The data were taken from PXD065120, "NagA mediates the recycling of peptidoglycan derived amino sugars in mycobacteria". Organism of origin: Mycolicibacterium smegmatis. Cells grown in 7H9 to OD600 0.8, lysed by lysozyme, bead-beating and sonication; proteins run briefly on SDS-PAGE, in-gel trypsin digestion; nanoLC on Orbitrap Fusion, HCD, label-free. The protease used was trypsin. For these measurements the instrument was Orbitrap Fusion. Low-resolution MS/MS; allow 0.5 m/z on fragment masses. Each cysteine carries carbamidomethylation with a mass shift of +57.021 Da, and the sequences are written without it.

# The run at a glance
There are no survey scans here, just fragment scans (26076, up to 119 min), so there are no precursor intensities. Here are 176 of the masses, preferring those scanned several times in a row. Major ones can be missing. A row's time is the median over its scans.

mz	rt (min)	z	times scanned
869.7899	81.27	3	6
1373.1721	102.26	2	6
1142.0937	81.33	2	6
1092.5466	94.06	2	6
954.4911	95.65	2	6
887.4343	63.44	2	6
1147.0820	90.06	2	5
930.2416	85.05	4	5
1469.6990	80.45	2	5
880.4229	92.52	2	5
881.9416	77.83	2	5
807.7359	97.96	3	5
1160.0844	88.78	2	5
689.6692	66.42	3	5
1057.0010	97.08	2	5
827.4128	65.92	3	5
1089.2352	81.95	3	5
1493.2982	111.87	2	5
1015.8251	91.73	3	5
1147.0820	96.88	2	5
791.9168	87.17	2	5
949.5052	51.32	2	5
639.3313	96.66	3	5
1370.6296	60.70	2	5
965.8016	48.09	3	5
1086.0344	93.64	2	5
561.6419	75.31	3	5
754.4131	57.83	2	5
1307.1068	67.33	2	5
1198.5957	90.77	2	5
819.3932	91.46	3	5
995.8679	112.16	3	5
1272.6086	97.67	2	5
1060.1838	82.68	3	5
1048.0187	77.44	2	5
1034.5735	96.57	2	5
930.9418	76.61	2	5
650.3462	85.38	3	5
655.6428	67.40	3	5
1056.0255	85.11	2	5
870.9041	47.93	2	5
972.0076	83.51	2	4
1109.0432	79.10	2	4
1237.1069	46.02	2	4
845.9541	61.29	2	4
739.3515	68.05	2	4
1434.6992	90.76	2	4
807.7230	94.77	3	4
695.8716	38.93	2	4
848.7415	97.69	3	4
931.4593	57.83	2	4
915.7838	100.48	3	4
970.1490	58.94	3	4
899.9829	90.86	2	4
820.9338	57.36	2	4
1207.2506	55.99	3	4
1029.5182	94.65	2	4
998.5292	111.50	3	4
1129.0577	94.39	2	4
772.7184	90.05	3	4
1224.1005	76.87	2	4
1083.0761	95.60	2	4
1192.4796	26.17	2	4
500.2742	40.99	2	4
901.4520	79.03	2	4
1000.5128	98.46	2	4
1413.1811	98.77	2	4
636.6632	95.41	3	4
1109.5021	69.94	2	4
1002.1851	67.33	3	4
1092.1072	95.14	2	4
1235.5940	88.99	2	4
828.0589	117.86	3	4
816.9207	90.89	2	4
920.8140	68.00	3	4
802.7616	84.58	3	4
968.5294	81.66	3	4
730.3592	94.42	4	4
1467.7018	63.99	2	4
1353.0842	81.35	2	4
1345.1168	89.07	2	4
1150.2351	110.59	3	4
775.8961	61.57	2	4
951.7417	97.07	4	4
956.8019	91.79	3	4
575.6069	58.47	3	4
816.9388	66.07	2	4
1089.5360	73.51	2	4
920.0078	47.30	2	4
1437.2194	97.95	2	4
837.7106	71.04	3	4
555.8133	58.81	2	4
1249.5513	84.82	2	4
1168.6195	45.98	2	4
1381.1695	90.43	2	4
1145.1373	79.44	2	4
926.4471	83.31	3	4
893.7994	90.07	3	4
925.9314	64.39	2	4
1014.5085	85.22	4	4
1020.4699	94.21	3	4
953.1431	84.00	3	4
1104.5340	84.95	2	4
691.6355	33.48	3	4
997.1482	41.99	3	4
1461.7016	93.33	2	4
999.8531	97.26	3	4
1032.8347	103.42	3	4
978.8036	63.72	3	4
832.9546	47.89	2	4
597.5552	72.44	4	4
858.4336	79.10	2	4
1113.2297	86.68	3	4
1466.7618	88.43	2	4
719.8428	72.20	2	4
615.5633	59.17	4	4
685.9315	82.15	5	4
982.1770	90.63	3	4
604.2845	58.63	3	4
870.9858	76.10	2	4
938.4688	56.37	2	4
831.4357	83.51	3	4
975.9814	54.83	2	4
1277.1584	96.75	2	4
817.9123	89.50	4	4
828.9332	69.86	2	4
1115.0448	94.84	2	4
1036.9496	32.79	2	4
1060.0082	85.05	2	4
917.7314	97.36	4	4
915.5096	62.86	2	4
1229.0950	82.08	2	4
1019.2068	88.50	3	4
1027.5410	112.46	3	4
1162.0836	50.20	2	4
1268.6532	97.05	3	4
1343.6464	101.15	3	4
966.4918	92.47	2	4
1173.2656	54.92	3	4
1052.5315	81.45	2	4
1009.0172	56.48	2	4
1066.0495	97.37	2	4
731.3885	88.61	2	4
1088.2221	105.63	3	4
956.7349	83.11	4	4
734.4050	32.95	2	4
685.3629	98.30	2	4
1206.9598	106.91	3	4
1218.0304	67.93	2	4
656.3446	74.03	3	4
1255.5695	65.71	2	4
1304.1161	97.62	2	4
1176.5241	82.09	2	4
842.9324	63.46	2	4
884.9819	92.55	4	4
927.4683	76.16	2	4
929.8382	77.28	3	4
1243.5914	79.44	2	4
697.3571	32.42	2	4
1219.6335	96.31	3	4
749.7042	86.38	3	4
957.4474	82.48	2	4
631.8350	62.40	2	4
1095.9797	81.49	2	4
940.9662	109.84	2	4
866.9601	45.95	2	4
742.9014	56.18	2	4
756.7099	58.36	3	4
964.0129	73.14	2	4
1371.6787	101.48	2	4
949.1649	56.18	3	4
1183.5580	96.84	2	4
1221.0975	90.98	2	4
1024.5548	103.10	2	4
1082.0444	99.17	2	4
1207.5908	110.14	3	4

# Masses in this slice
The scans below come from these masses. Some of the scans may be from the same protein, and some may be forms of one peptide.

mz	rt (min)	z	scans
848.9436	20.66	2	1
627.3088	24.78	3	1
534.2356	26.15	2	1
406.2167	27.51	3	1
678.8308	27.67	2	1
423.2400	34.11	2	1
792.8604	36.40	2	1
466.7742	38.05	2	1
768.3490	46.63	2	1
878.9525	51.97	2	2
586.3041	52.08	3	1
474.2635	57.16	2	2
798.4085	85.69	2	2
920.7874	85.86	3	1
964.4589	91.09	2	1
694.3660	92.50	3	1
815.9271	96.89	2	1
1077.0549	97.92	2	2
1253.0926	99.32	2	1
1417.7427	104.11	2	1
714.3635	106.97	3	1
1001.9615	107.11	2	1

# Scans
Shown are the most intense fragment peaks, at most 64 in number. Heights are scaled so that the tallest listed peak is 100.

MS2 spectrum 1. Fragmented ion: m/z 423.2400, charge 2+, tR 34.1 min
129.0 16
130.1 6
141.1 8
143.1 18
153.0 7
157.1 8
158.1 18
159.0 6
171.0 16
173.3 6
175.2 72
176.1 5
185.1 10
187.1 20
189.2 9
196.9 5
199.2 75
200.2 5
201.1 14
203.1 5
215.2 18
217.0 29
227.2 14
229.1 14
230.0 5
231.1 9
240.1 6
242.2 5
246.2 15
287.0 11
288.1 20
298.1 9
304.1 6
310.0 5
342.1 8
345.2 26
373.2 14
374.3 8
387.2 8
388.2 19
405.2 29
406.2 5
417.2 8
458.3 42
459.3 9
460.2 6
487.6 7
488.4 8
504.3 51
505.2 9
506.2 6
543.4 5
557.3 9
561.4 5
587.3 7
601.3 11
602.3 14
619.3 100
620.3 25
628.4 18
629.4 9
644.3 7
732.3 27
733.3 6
Peptide call: LLDVTER [high]
Source protein: Methionine synthase (metH, A0QZX6)
Fragment annotation:
y1	175.2
y2	304.1
y3	405.2
y4	504.3
y5	619.3
y6	732.3
b2	227.2
b3	342.1
y1-18	157.1
y1-17	158.1
y3-18	387.2
y3-17	388.2
y5-18	601.3
a2	199.2
y3 M+1	406.2
y4 M+1	505.2
y5 M+1	620.3
y6 M+1	733.3

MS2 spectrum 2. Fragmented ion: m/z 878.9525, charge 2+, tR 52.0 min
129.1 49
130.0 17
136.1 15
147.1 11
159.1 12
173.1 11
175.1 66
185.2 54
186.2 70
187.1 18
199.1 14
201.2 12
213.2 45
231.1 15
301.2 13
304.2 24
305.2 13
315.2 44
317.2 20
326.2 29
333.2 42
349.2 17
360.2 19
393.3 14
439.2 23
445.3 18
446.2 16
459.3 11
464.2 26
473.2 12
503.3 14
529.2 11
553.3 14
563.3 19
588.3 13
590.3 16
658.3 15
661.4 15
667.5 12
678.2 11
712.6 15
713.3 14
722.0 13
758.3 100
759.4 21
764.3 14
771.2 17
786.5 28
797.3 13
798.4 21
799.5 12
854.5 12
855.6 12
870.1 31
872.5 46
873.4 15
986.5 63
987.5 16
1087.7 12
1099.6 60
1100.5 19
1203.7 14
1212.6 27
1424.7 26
Peptide call: GKFPDILNNPASGEAAR [high]
Source protein: Methionine synthase (metH, A0QZX6)
Fragment annotation:
y1	175.1
y3	317.2
y4	446.2
y5	503.3
y6	590.3
y7	661.4
y8	758.3
y9	872.5
y10	986.5
y11	1099.6
y12	1212.6
y14	1424.7
y15^2	786.5
b2	186.2
b3	333.2
b6	658.3
b3-18	315.2
precursor-18^2	870.1
y8 M+1	759.4
y9 M+1	873.4
y10 M+1	987.5
y11 M+1	1100.5

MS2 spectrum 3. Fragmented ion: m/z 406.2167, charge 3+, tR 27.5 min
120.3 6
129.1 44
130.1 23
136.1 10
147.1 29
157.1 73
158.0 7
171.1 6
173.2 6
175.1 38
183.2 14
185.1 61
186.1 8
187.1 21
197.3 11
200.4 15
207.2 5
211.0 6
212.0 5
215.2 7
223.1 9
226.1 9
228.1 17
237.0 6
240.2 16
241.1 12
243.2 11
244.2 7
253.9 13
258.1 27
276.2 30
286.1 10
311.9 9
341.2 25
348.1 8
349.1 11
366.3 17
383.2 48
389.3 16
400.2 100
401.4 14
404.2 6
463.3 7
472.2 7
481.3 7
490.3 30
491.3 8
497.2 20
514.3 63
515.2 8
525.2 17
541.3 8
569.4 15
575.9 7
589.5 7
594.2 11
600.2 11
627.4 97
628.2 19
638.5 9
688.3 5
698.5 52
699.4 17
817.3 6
Peptide call: NERPMVTLEK [high]
Source protein: Methionine synthase (metH, A0QZX6)
Fragment annotation:
y1	147.1
y2	276.2
y3	389.3
y4	490.3
y5	589.5
b3	400.2
b4	497.2
y1-18	129.1
y4-18	472.2
b2-18	226.1
b3 M+1	401.4
y4 M+1	491.3

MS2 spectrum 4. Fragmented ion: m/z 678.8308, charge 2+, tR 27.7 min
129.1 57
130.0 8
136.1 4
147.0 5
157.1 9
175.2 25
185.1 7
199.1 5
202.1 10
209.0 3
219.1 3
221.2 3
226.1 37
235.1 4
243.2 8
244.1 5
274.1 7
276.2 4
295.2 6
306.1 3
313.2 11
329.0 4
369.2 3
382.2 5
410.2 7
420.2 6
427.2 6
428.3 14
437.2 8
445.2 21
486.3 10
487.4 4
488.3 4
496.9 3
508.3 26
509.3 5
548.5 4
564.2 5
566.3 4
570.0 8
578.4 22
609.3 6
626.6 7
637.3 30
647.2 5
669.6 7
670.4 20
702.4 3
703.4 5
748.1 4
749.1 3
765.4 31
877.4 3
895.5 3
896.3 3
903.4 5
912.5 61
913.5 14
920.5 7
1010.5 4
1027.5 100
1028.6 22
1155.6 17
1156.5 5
Peptide call: SNKDFQEAYVR [high]
Source protein: Secreted antigen 85-A FbpA (fbpA, I7GAR2)
Fragment annotation:
y1	175.2
y2	274.1
y3	437.2
y4	508.3
y5	637.3
y6	765.4
y7	912.5
y8	1027.5
y9	1155.6
y9^2	578.4
b2	202.1
b4	445.2
b8	920.5
y1-18	157.1
y3-17	420.2
y7-17	895.5
y8-17	1010.5
b2-17	185.1
b3-17	313.2
b4-18	427.2
b4-17	428.3
b6-18	702.4
b6-17	703.4
b8-17	903.4
Y immonium	136.1
y4 M+1	509.3
y7 M+1	913.5
y8 M+1	1028.6
y9 M+1	1156.5

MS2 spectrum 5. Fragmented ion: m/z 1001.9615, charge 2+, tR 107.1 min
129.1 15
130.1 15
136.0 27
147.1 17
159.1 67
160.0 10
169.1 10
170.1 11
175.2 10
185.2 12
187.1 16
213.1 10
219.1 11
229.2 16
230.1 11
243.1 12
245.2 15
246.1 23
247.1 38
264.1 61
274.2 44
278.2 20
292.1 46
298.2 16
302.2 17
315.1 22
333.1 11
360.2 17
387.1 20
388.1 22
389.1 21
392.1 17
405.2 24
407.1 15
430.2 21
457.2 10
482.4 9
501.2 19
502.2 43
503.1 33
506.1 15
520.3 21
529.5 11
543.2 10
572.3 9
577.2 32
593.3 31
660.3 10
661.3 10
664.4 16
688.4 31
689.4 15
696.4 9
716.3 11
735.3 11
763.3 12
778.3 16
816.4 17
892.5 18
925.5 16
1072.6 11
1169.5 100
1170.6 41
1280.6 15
Peptide call: QYIDWQPFFNAWEMK [high]
Source protein: Methionine synthase (metH, A0QZX6)
Fragment annotation:
y1	147.1
y2	278.2
y3	407.1
y4	593.3
y5	664.4
y6	778.3
y7	925.5
y8	1072.6
y9	1169.5
b2	292.1
b3	405.2
b4	520.3
y1-18	129.1
y10-17	1280.6
b2-18	274.2
b3-17	388.1
b4-18	502.2
b5-18	688.4
b6-18	816.4
a2	264.1
Y immonium	136.0
W immonium	159.1
y9 M+1	1170.6

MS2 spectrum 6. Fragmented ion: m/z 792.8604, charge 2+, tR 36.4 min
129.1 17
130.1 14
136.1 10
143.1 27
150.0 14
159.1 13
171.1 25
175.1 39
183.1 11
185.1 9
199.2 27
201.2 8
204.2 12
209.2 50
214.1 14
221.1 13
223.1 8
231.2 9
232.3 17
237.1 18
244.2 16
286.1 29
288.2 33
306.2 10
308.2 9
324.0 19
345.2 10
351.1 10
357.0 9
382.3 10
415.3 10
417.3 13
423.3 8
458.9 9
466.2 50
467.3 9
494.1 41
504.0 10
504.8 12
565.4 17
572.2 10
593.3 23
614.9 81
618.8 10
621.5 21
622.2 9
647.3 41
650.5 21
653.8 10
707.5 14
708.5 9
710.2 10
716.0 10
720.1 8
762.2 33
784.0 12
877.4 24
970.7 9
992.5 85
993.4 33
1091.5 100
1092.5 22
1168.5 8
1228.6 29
Peptide call: GIDAHVDDDTEELR [high]
Source protein: Methionine synthase (metH, A0QZX6)
Fragment annotation:
y1	175.1
y2	288.2
y3	417.3
y5	647.3
y6	762.2
y7	877.4
y8	992.5
y9	1091.5
y10	1228.6
y10^2	614.9
y11^2	650.5
b2	171.1
b3	286.1
b5	494.1
b6	593.3
b11	1168.5
a2	143.1
a5	466.2
precursor-18^2	784.0
y8 M+1	993.4
y9 M+1	1092.5

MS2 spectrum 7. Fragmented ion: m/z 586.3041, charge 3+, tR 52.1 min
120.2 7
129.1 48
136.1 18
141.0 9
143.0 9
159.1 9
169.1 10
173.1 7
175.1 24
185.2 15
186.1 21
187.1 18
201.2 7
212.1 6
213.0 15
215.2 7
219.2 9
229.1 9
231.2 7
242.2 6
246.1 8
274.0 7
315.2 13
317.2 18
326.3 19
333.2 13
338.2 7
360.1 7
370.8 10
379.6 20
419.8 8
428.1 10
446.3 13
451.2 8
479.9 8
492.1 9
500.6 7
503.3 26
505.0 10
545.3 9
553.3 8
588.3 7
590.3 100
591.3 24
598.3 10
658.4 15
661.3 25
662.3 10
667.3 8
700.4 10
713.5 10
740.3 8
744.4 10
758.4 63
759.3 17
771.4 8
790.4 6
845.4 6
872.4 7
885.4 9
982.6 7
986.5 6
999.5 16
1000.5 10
Same neutral mass as scan 2, at another charge and at about the same time. Recurring here: that scan's y3, y4, y5, y6, y7, y8, y9 and y10.
Peptide call: GKFPDILNNPASGEAAR [high]
Source protein: Methionine synthase (metH, A0QZX6)
Fragment annotation:
y1	175.1
y2	246.1
y3	317.2
y3^2	159.1
y4	446.3
y5	503.3
y6	590.3
y7	661.3
y8	758.4
y8^2	379.6
y9	872.4
y10	986.5
b2	186.1
b3	333.2
b5	545.3
b6	658.4
b7	771.4
b8	885.4
b9	999.5
y8-18	740.3
y8-18^2	370.8
b2-17	169.1
b3-18	315.2
F immonium	120.2
y6 M+1	591.3
y7 M+1	662.3
y8 M+1	759.3
b9 M+1	1000.5

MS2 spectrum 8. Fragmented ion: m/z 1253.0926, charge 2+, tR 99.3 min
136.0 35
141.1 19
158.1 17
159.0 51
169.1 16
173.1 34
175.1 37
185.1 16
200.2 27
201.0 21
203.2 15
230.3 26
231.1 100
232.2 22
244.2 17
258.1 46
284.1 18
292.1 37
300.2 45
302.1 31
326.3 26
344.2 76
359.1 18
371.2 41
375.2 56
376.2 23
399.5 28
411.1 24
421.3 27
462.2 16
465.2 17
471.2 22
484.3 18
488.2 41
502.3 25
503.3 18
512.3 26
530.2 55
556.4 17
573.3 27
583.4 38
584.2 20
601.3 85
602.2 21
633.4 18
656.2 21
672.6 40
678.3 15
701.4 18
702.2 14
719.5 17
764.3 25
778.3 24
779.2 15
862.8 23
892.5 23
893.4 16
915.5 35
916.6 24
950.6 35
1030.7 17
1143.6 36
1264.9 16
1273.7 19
Peptide call: TELWAYQPDEELDNEALIAER [high]
Source protein: Methionine synthase (metH, A0QZX6)
Fragment annotation:
y1	175.1
y3	375.2
y4	488.2
y6	672.6
y8	915.5
y9	1030.7
y10	1143.6
y12^2	701.4
b2	231.1
b3	344.2
b4	530.2
b6	764.3
b7	892.5
y1-17	158.1
y4-17	471.2
b3-18	326.3
b4-18	512.3
a2	203.2
a4	502.3
a5	573.3
b5-18 or y5-18	583.4
b5 or y5	601.3
Y immonium	136.0
W immonium	159.0
b7 M+1	893.4
y8 M+1	916.6

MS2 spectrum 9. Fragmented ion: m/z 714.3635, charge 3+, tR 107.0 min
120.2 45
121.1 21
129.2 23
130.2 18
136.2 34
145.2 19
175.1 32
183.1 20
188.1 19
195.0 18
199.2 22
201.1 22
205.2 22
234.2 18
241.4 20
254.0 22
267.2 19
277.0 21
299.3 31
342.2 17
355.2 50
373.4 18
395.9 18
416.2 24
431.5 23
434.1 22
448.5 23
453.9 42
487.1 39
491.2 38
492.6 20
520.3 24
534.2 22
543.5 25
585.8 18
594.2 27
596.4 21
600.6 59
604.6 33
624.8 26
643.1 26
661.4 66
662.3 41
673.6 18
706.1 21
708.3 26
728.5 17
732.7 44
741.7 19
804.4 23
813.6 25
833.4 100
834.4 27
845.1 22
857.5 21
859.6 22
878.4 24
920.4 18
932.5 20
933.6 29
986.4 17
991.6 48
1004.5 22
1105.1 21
Peptide call: ETGLADYIGAFAVTAGLGSAEK [fairly high]
Source protein: Methionine synthase (metH, A0QZX6)
Fragment annotation:
y4	434.1
y5	491.2
y7	661.4
y9	833.4
y10	932.5
b9	920.4
b10	991.6
b20^2	933.6
y1-18	129.2
b12-18^2	596.4
F immonium	120.2
Y immonium	136.2
y9 M+1	834.4

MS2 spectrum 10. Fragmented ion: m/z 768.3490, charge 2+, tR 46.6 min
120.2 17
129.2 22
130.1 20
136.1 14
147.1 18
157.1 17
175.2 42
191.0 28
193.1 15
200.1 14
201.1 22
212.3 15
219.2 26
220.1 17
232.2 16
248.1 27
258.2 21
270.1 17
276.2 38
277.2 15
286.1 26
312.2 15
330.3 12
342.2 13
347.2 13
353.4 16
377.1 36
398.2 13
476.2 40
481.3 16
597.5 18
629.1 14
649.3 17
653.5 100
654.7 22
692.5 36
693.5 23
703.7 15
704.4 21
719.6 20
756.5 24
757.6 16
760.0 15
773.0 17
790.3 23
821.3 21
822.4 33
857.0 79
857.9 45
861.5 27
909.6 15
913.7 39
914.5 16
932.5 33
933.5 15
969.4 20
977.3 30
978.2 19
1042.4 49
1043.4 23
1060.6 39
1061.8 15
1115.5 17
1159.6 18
Peptide call: SCEVQAAAWADTAR [high]
Source protein: Transcriptional regulator, TetR family protein (MSMEG_1015, A0QR78)
Fragment annotation:
y1	175.2
y3	347.2
y8	861.5
y9	932.5
y10	1060.6
y11	1159.6
b2	248.1
b3	377.1
b4	476.2
y1-18	157.1
y9 M+1	933.5
y10 M+1	1061.8

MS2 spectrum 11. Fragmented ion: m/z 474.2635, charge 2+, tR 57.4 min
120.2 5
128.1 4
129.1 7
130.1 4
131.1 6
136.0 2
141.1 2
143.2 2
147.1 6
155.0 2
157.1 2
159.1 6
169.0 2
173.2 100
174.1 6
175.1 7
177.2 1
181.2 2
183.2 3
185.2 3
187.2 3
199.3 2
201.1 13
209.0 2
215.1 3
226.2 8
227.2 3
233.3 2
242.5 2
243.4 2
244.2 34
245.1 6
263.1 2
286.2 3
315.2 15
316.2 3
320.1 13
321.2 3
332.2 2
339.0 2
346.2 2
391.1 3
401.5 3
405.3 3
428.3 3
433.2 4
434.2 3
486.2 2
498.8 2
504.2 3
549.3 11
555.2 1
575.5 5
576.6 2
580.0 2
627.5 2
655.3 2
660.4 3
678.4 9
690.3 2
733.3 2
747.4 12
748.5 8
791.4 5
Peptide call: SLGDFIAPK [high]
Source protein: Methionine synthase (metH, A0QZX6)
Fragment annotation:
y1	147.1
y2	244.2
y3	315.2
y4	428.3
y5	575.5
y7	747.4
b2	201.1
y1-18	129.1
y2-18	226.2
b2-18	183.2
a2	173.2
F immonium	120.2
y5 M+1	576.6

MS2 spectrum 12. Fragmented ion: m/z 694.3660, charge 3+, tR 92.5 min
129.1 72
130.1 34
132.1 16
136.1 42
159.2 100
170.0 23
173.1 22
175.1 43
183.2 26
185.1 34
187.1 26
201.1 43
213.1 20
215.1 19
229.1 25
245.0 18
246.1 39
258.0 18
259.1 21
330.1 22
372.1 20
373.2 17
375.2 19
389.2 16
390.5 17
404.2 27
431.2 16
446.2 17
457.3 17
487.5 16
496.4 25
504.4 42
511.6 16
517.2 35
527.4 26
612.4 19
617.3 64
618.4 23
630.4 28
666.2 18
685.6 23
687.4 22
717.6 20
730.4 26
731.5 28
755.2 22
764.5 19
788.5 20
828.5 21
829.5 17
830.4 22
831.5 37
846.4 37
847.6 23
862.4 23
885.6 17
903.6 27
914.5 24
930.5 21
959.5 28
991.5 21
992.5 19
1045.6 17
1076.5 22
Peptide call: KLYEEAQEMLDTLIKEK [high]
Source protein: Methionine synthase (metH, A0QZX6)
Fragment annotation:
y3	404.2
y4	517.2
y5	630.4
y6	731.5
y7	846.4
y8	959.5
b7	862.4
b8	991.5
b8^2	496.4
b15^2	903.6
y2-17 or y4^2	259.1
Y immonium	136.1

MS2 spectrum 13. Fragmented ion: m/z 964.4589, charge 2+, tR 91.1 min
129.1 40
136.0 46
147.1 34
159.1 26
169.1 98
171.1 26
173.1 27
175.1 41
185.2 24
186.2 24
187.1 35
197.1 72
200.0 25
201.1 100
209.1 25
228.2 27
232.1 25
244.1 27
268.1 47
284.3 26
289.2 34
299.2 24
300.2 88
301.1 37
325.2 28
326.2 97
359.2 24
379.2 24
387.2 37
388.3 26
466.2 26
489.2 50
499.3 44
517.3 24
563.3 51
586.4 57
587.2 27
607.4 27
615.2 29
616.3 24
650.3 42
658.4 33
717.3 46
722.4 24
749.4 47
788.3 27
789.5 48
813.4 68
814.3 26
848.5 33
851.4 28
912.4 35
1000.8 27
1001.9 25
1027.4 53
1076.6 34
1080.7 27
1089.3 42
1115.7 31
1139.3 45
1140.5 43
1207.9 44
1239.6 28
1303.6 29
Peptide call: EGLPVEYLDVYSPSM(ox)GR [high]
Source protein: Secreted antigen 85-A FbpA (fbpA, I7GAR2)
Fragment annotation:
y1	175.1
y2	232.1
y4	466.2
y5	563.3
y6	650.3
y7	813.4
y8	912.4
y9	1027.4
y10	1140.5
y11	1303.6
b2	187.1
b3	300.2
b7	788.3
b10	1115.7
b2-18	169.1
b6-18	607.4
a2	159.1
y3 or b4-18	379.2
Y immonium	136.0
y7 M+1	814.3

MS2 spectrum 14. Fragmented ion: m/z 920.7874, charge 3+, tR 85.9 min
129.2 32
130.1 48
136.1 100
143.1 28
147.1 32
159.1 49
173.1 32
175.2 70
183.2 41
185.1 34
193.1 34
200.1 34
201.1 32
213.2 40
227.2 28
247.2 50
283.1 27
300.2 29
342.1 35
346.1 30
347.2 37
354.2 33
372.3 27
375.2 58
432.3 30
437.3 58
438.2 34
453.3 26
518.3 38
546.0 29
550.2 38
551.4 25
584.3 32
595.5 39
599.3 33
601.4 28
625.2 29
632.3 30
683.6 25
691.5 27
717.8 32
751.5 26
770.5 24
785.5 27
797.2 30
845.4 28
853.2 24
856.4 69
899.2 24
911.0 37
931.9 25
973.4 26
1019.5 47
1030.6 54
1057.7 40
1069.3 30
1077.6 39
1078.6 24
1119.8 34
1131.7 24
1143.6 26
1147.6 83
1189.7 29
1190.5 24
Relative to scan 8, the neutral mass is about 255.17 Da heavier. Recurring here: scan 8's y1, y3, y9 and y10. Moved by the same mass: scan 8's b3 to 599.3 (b5 here), b4 to 785.5 (b6 here), b6 to 1019.5 (b8 here), b7 to 1147.6 (b9 here).
Peptide call: VRTELWAYQPDEELDNEALIAER [fairly high]
Source protein: Methionine synthase (metH, A0QZX6)
Fragment annotation:
y1	175.2
y3	375.2
y5	601.4
y9	1030.6
y10	1143.6
b5	599.3
b5^2	300.2
b6	785.5
b7	856.4
b8	1019.5
b9	1147.6
Y immonium	136.1
W immonium	159.1

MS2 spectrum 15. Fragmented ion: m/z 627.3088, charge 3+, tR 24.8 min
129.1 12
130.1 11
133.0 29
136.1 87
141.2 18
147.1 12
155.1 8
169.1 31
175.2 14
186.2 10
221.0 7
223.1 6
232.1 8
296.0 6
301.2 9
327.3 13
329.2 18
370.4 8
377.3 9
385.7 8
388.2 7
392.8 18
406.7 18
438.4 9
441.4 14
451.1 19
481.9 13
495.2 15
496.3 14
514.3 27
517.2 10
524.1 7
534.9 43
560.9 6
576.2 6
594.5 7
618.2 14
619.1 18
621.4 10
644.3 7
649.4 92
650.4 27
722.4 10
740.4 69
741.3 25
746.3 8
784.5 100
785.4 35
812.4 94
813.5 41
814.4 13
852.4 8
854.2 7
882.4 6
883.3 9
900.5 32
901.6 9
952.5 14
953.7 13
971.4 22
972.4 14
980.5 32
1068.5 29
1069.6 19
Peptide call: GIRPAPGYPACPEHTEK [high]
Source protein: Methionine synthase (metH, A0QZX6)
Fragment annotation:
y1	147.1
y3	377.3
y4	514.3
y6	740.4
y7	900.5
y8	971.4
y9	1068.5
y9^2	534.9
b3	327.3
b5	495.2
b7	649.4
b8	812.4
b8^2	406.7
b10	980.5
y1-18	129.1
y6-18	722.4
y7-18	882.4
y7-17	883.3
b10-18^2	481.9
Y immonium	136.1
b7 M+1	650.4
y6 M+1	741.3
b8 M+1	813.5
y7 M+1	901.6
y8 M+1	972.4
y9 M+1	1069.6

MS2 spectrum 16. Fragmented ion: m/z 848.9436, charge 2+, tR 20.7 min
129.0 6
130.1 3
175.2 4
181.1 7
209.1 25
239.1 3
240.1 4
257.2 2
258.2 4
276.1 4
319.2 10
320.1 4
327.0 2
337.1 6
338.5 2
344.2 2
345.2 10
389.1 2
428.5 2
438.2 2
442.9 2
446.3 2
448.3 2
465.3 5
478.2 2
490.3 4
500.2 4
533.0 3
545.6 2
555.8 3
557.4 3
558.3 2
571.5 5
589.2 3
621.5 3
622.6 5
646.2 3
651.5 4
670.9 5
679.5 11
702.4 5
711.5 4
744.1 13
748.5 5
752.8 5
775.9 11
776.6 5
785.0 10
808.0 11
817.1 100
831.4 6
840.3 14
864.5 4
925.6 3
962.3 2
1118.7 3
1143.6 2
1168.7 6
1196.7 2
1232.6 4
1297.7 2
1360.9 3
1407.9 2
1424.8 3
Against scan 3, the neutral mass is about 480.24 Da heavier. Shared peaks include scan 3's y2, y3, y4 and y5.
Peptide call: HAQKNERPM(ox)VTLEK [high]
Source protein: Methionine synthase (metH, A0QZX6)
Fragment annotation:
y2	276.1
y3	389.1
y4	490.3
y5	589.2
y9	1118.7
y10	1232.6
y11	1360.9
b2	209.1
b3	337.1
b4	465.3
b7	864.5
b13^2	775.9
y1-18	129.0
y2-18	258.2
y5-18	571.5
b3-18	319.2
b4-17	448.3
a2	181.1
precursor-18^2	840.3

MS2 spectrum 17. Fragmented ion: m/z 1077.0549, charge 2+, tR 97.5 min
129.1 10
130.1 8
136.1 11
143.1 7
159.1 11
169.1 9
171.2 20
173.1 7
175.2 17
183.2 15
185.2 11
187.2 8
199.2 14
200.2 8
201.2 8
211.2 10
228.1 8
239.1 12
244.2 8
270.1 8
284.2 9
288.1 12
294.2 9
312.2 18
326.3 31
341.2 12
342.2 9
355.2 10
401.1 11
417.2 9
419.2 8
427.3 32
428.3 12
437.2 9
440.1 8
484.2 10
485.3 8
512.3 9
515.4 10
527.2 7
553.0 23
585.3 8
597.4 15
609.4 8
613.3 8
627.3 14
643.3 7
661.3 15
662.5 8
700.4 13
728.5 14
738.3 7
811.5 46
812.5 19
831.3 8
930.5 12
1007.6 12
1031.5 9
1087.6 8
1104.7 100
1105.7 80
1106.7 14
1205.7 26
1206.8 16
Peptide call: TPIDWDGYTPPVPAQGLGIR [high]
Source protein: Methionine synthase (metH, A0QZX6)
Fragment annotation:
y1	175.2
y2	288.1
y5	515.4
y6	643.3
y8	811.5
y10	1007.6
y11	1104.7
y11^2	553.0
y12	1205.7
b2	199.2
b3	312.2
b4	427.3
b5	613.3
b6	728.5
y2-18	270.1
y11-17	1087.6
b3-18	294.2
b8-18	930.5
b9-18	1031.5
a2	171.2
a3	284.2
a5	585.3
a6	700.4
Y immonium	136.1
W immonium	159.1
b4 M+1	428.3
y8 M+1	812.5
y11 M+1	1105.7
y12 M+1	1206.8

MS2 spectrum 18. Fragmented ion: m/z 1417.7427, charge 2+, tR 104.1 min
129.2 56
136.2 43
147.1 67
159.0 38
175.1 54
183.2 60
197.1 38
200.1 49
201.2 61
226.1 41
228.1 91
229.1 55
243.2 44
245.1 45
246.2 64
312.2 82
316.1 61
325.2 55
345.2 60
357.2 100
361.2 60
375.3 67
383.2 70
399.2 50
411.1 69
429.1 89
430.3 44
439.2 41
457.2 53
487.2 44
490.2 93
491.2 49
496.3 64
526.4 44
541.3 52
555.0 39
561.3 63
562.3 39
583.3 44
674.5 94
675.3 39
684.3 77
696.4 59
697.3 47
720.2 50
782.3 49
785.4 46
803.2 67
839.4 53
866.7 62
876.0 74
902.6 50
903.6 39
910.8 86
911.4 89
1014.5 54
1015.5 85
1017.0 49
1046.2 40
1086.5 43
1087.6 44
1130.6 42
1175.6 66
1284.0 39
Peptide call: AAGATDIEERPVVGAPVDALVELADEVK [high]
Source protein: UspA domain protein (MSMEI_3722, I7GAK0)
Fragment annotation:
y1	147.1
y2	246.2
y3	375.3
y4	490.2
y5	561.3
y6	674.5
y8	902.6
y9	1015.5
y10	1086.5
b3	200.1
b6	487.2
b10	1014.5
y2-18	228.1
y6 M+1	675.3

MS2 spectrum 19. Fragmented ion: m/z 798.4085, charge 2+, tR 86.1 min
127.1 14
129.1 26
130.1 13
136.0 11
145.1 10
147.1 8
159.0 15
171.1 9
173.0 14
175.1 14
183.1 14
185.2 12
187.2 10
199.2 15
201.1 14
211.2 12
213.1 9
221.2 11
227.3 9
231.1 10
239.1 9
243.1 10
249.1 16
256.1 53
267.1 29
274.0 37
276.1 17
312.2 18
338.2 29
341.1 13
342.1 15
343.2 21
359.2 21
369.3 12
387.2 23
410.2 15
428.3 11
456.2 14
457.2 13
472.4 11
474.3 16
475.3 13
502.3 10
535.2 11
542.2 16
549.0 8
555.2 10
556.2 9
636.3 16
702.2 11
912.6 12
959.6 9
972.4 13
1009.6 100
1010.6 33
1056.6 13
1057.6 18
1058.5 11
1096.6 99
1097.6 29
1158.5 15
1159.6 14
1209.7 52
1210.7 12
Peptide call: GSEILSPLYTAMGTR [high]
Source protein: Uncharacterized protein (MSMEG_4688, A0R1B1)
Fragment annotation:
y1	175.1
y2	276.1
y5	535.2
y6	636.3
y8	912.6
y9	1009.6
y10	1096.6
y10^2	549.0
y11	1209.7
b2	145.1
b3	274.0
b4	387.2
b2-18	127.1
b3-18	256.1
b4-18	369.3
a4	359.2
a5	472.4
Y immonium	136.0
y9 M+1	1010.6
y10 M+1	1097.6
y11 M+1	1210.7

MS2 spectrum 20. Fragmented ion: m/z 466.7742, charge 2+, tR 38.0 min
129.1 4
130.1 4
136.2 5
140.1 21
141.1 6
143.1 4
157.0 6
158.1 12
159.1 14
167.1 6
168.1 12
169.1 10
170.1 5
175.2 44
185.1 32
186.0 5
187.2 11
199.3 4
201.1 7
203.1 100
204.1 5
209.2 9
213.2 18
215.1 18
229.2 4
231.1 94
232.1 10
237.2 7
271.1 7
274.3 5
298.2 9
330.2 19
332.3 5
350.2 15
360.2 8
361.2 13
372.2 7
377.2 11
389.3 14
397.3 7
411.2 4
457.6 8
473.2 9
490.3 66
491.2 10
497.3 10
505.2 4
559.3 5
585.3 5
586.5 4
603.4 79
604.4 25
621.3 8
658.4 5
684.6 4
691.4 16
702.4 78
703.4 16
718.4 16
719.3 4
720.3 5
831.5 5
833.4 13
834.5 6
Peptide call: TEVLTTLR [high]
Source protein: Methionine synthase (metH, A0QZX6)
Fragment annotation:
y1	175.2
y3	389.3
y4	490.3
y5	603.4
y6	702.4
y7	831.5
b2	231.1
b3	330.2
y1-17	158.1
y2-17	271.1
y3-17	372.2
y5-18	585.3
b2-18	213.2
a2	203.1
y4 M+1	491.2
y5 M+1	604.4
y6 M+1	703.4

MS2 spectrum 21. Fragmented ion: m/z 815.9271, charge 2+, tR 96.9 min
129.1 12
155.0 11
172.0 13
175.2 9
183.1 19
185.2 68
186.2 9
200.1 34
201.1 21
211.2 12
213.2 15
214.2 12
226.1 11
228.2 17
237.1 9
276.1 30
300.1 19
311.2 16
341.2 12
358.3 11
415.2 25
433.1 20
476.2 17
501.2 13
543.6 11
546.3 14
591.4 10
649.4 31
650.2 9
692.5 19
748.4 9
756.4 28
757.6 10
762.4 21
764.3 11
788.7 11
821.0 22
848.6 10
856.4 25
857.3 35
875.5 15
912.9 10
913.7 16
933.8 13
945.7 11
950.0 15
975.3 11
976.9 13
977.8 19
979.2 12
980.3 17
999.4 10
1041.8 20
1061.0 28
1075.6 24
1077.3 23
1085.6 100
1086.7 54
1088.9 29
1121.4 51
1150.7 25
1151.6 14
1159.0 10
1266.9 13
Peptide call: EGMDIPLLIGGATTSR [fairly high]
Source protein: Methionine synthase (metH, A0QZX6)
Fragment annotation:
y1	175.2
y7	649.4
y8	762.4
y9	875.5
y11	1085.6
y11^2	543.6
b4	433.1
b5	546.3
b7	756.4
b3-18	300.1
b4-18	415.2
b7 M+1	757.6
y11 M+1	1086.7

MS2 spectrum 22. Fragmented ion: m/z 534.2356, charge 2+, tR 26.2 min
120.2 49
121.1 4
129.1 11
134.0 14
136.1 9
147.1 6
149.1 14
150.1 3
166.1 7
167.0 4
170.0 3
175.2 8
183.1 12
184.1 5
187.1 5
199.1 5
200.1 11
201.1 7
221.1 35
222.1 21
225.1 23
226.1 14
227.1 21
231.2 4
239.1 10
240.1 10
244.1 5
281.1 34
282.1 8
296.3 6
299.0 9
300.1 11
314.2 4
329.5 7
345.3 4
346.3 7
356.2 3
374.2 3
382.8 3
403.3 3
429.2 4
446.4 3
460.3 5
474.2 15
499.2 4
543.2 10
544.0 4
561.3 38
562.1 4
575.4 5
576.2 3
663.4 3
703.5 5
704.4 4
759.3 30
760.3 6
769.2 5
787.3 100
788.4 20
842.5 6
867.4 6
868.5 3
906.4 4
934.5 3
Peptide call: SRTESPEFD [high]
Source protein: Uncharacterized protein (MSMEG_4688, A0R1B1)
Fragment annotation:
y1	134.0
y2	281.1
b2	244.1
b3	345.3
b4	474.2
b5	561.3
b7	787.3
b8	934.5
b2-17	227.1
b5-18	543.2
a7	759.3
F immonium	120.2
b5 M+1	562.1
b7 M+1	788.4

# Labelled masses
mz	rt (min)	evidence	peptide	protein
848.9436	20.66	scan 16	HAQKNERPM(ox)VTLEK	metH
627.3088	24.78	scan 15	GIRPAPGYPACPEHTEK	metH
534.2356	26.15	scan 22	SRTESPEFD	Uncharacterized protein (A0R1B1)
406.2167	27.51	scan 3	NERPMVTLEK	metH
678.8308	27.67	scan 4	SNKDFQEAYVR	fbpA
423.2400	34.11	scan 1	LLDVTER	metH
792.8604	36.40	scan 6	GIDAHVDDDTEELR	metH
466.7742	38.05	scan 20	TEVLTTLR	metH
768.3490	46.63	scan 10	SCEVQAAAWADTAR	Transcriptional regulator, TetR family protein (A0QR78)
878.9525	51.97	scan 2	GKFPDILNNPASGEAAR	metH
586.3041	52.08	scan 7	GKFPDILNNPASGEAAR	metH
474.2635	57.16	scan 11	SLGDFIAPK	metH
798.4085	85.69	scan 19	GSEILSPLYTAMGTR	Uncharacterized protein (A0R1B1)
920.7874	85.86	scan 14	VRTELWAYQPDEELDNEALIAER	metH
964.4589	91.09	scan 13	EGLPVEYLDVYSPSM(ox)GR	fbpA
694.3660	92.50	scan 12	KLYEEAQEMLDTLIKEK	metH
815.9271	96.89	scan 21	EGMDIPLLIGGATTSR	metH
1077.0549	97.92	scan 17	TPIDWDGYTPPVPAQGLGIR	metH
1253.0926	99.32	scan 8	TELWAYQPDEELDNEALIAER	metH
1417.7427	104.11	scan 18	AAGATDIEERPVVGAPVDALVELADEVK	UspA domain protein (I7GAK0)
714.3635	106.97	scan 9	ETGLADYIGAFAVTAGLGSAEK	metH
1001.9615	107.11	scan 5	QYIDWQPFFNAWEMK	metH

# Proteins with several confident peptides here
- Scans 1, 2, 3, 5, 6, 7, 8, 9, 11, 12, 14, 15, 16, 17, 20 and 21: 15 peptides of Methionine synthase (metH, A0QZX6). These scans cover residues 679-692, 840-855, 910-923, 929-948, 960-1008, 1037-1044, 1060-1090, 1125-1147, 1150-1166 and 1172-1178 of its 1246 residues.
- Scans 4 and 13: 2 peptides of Secreted antigen 85-A FbpA (fbpA, I7GAR2). These scans cover residues 46-62 and 289-299 of its 337 residues.
- Scans 19 and 22: 2 peptides of Uncharacterized protein (MSMEG_4688, A0R1B1). These scans cover residues 78-92 and 194-202 of its 202 residues.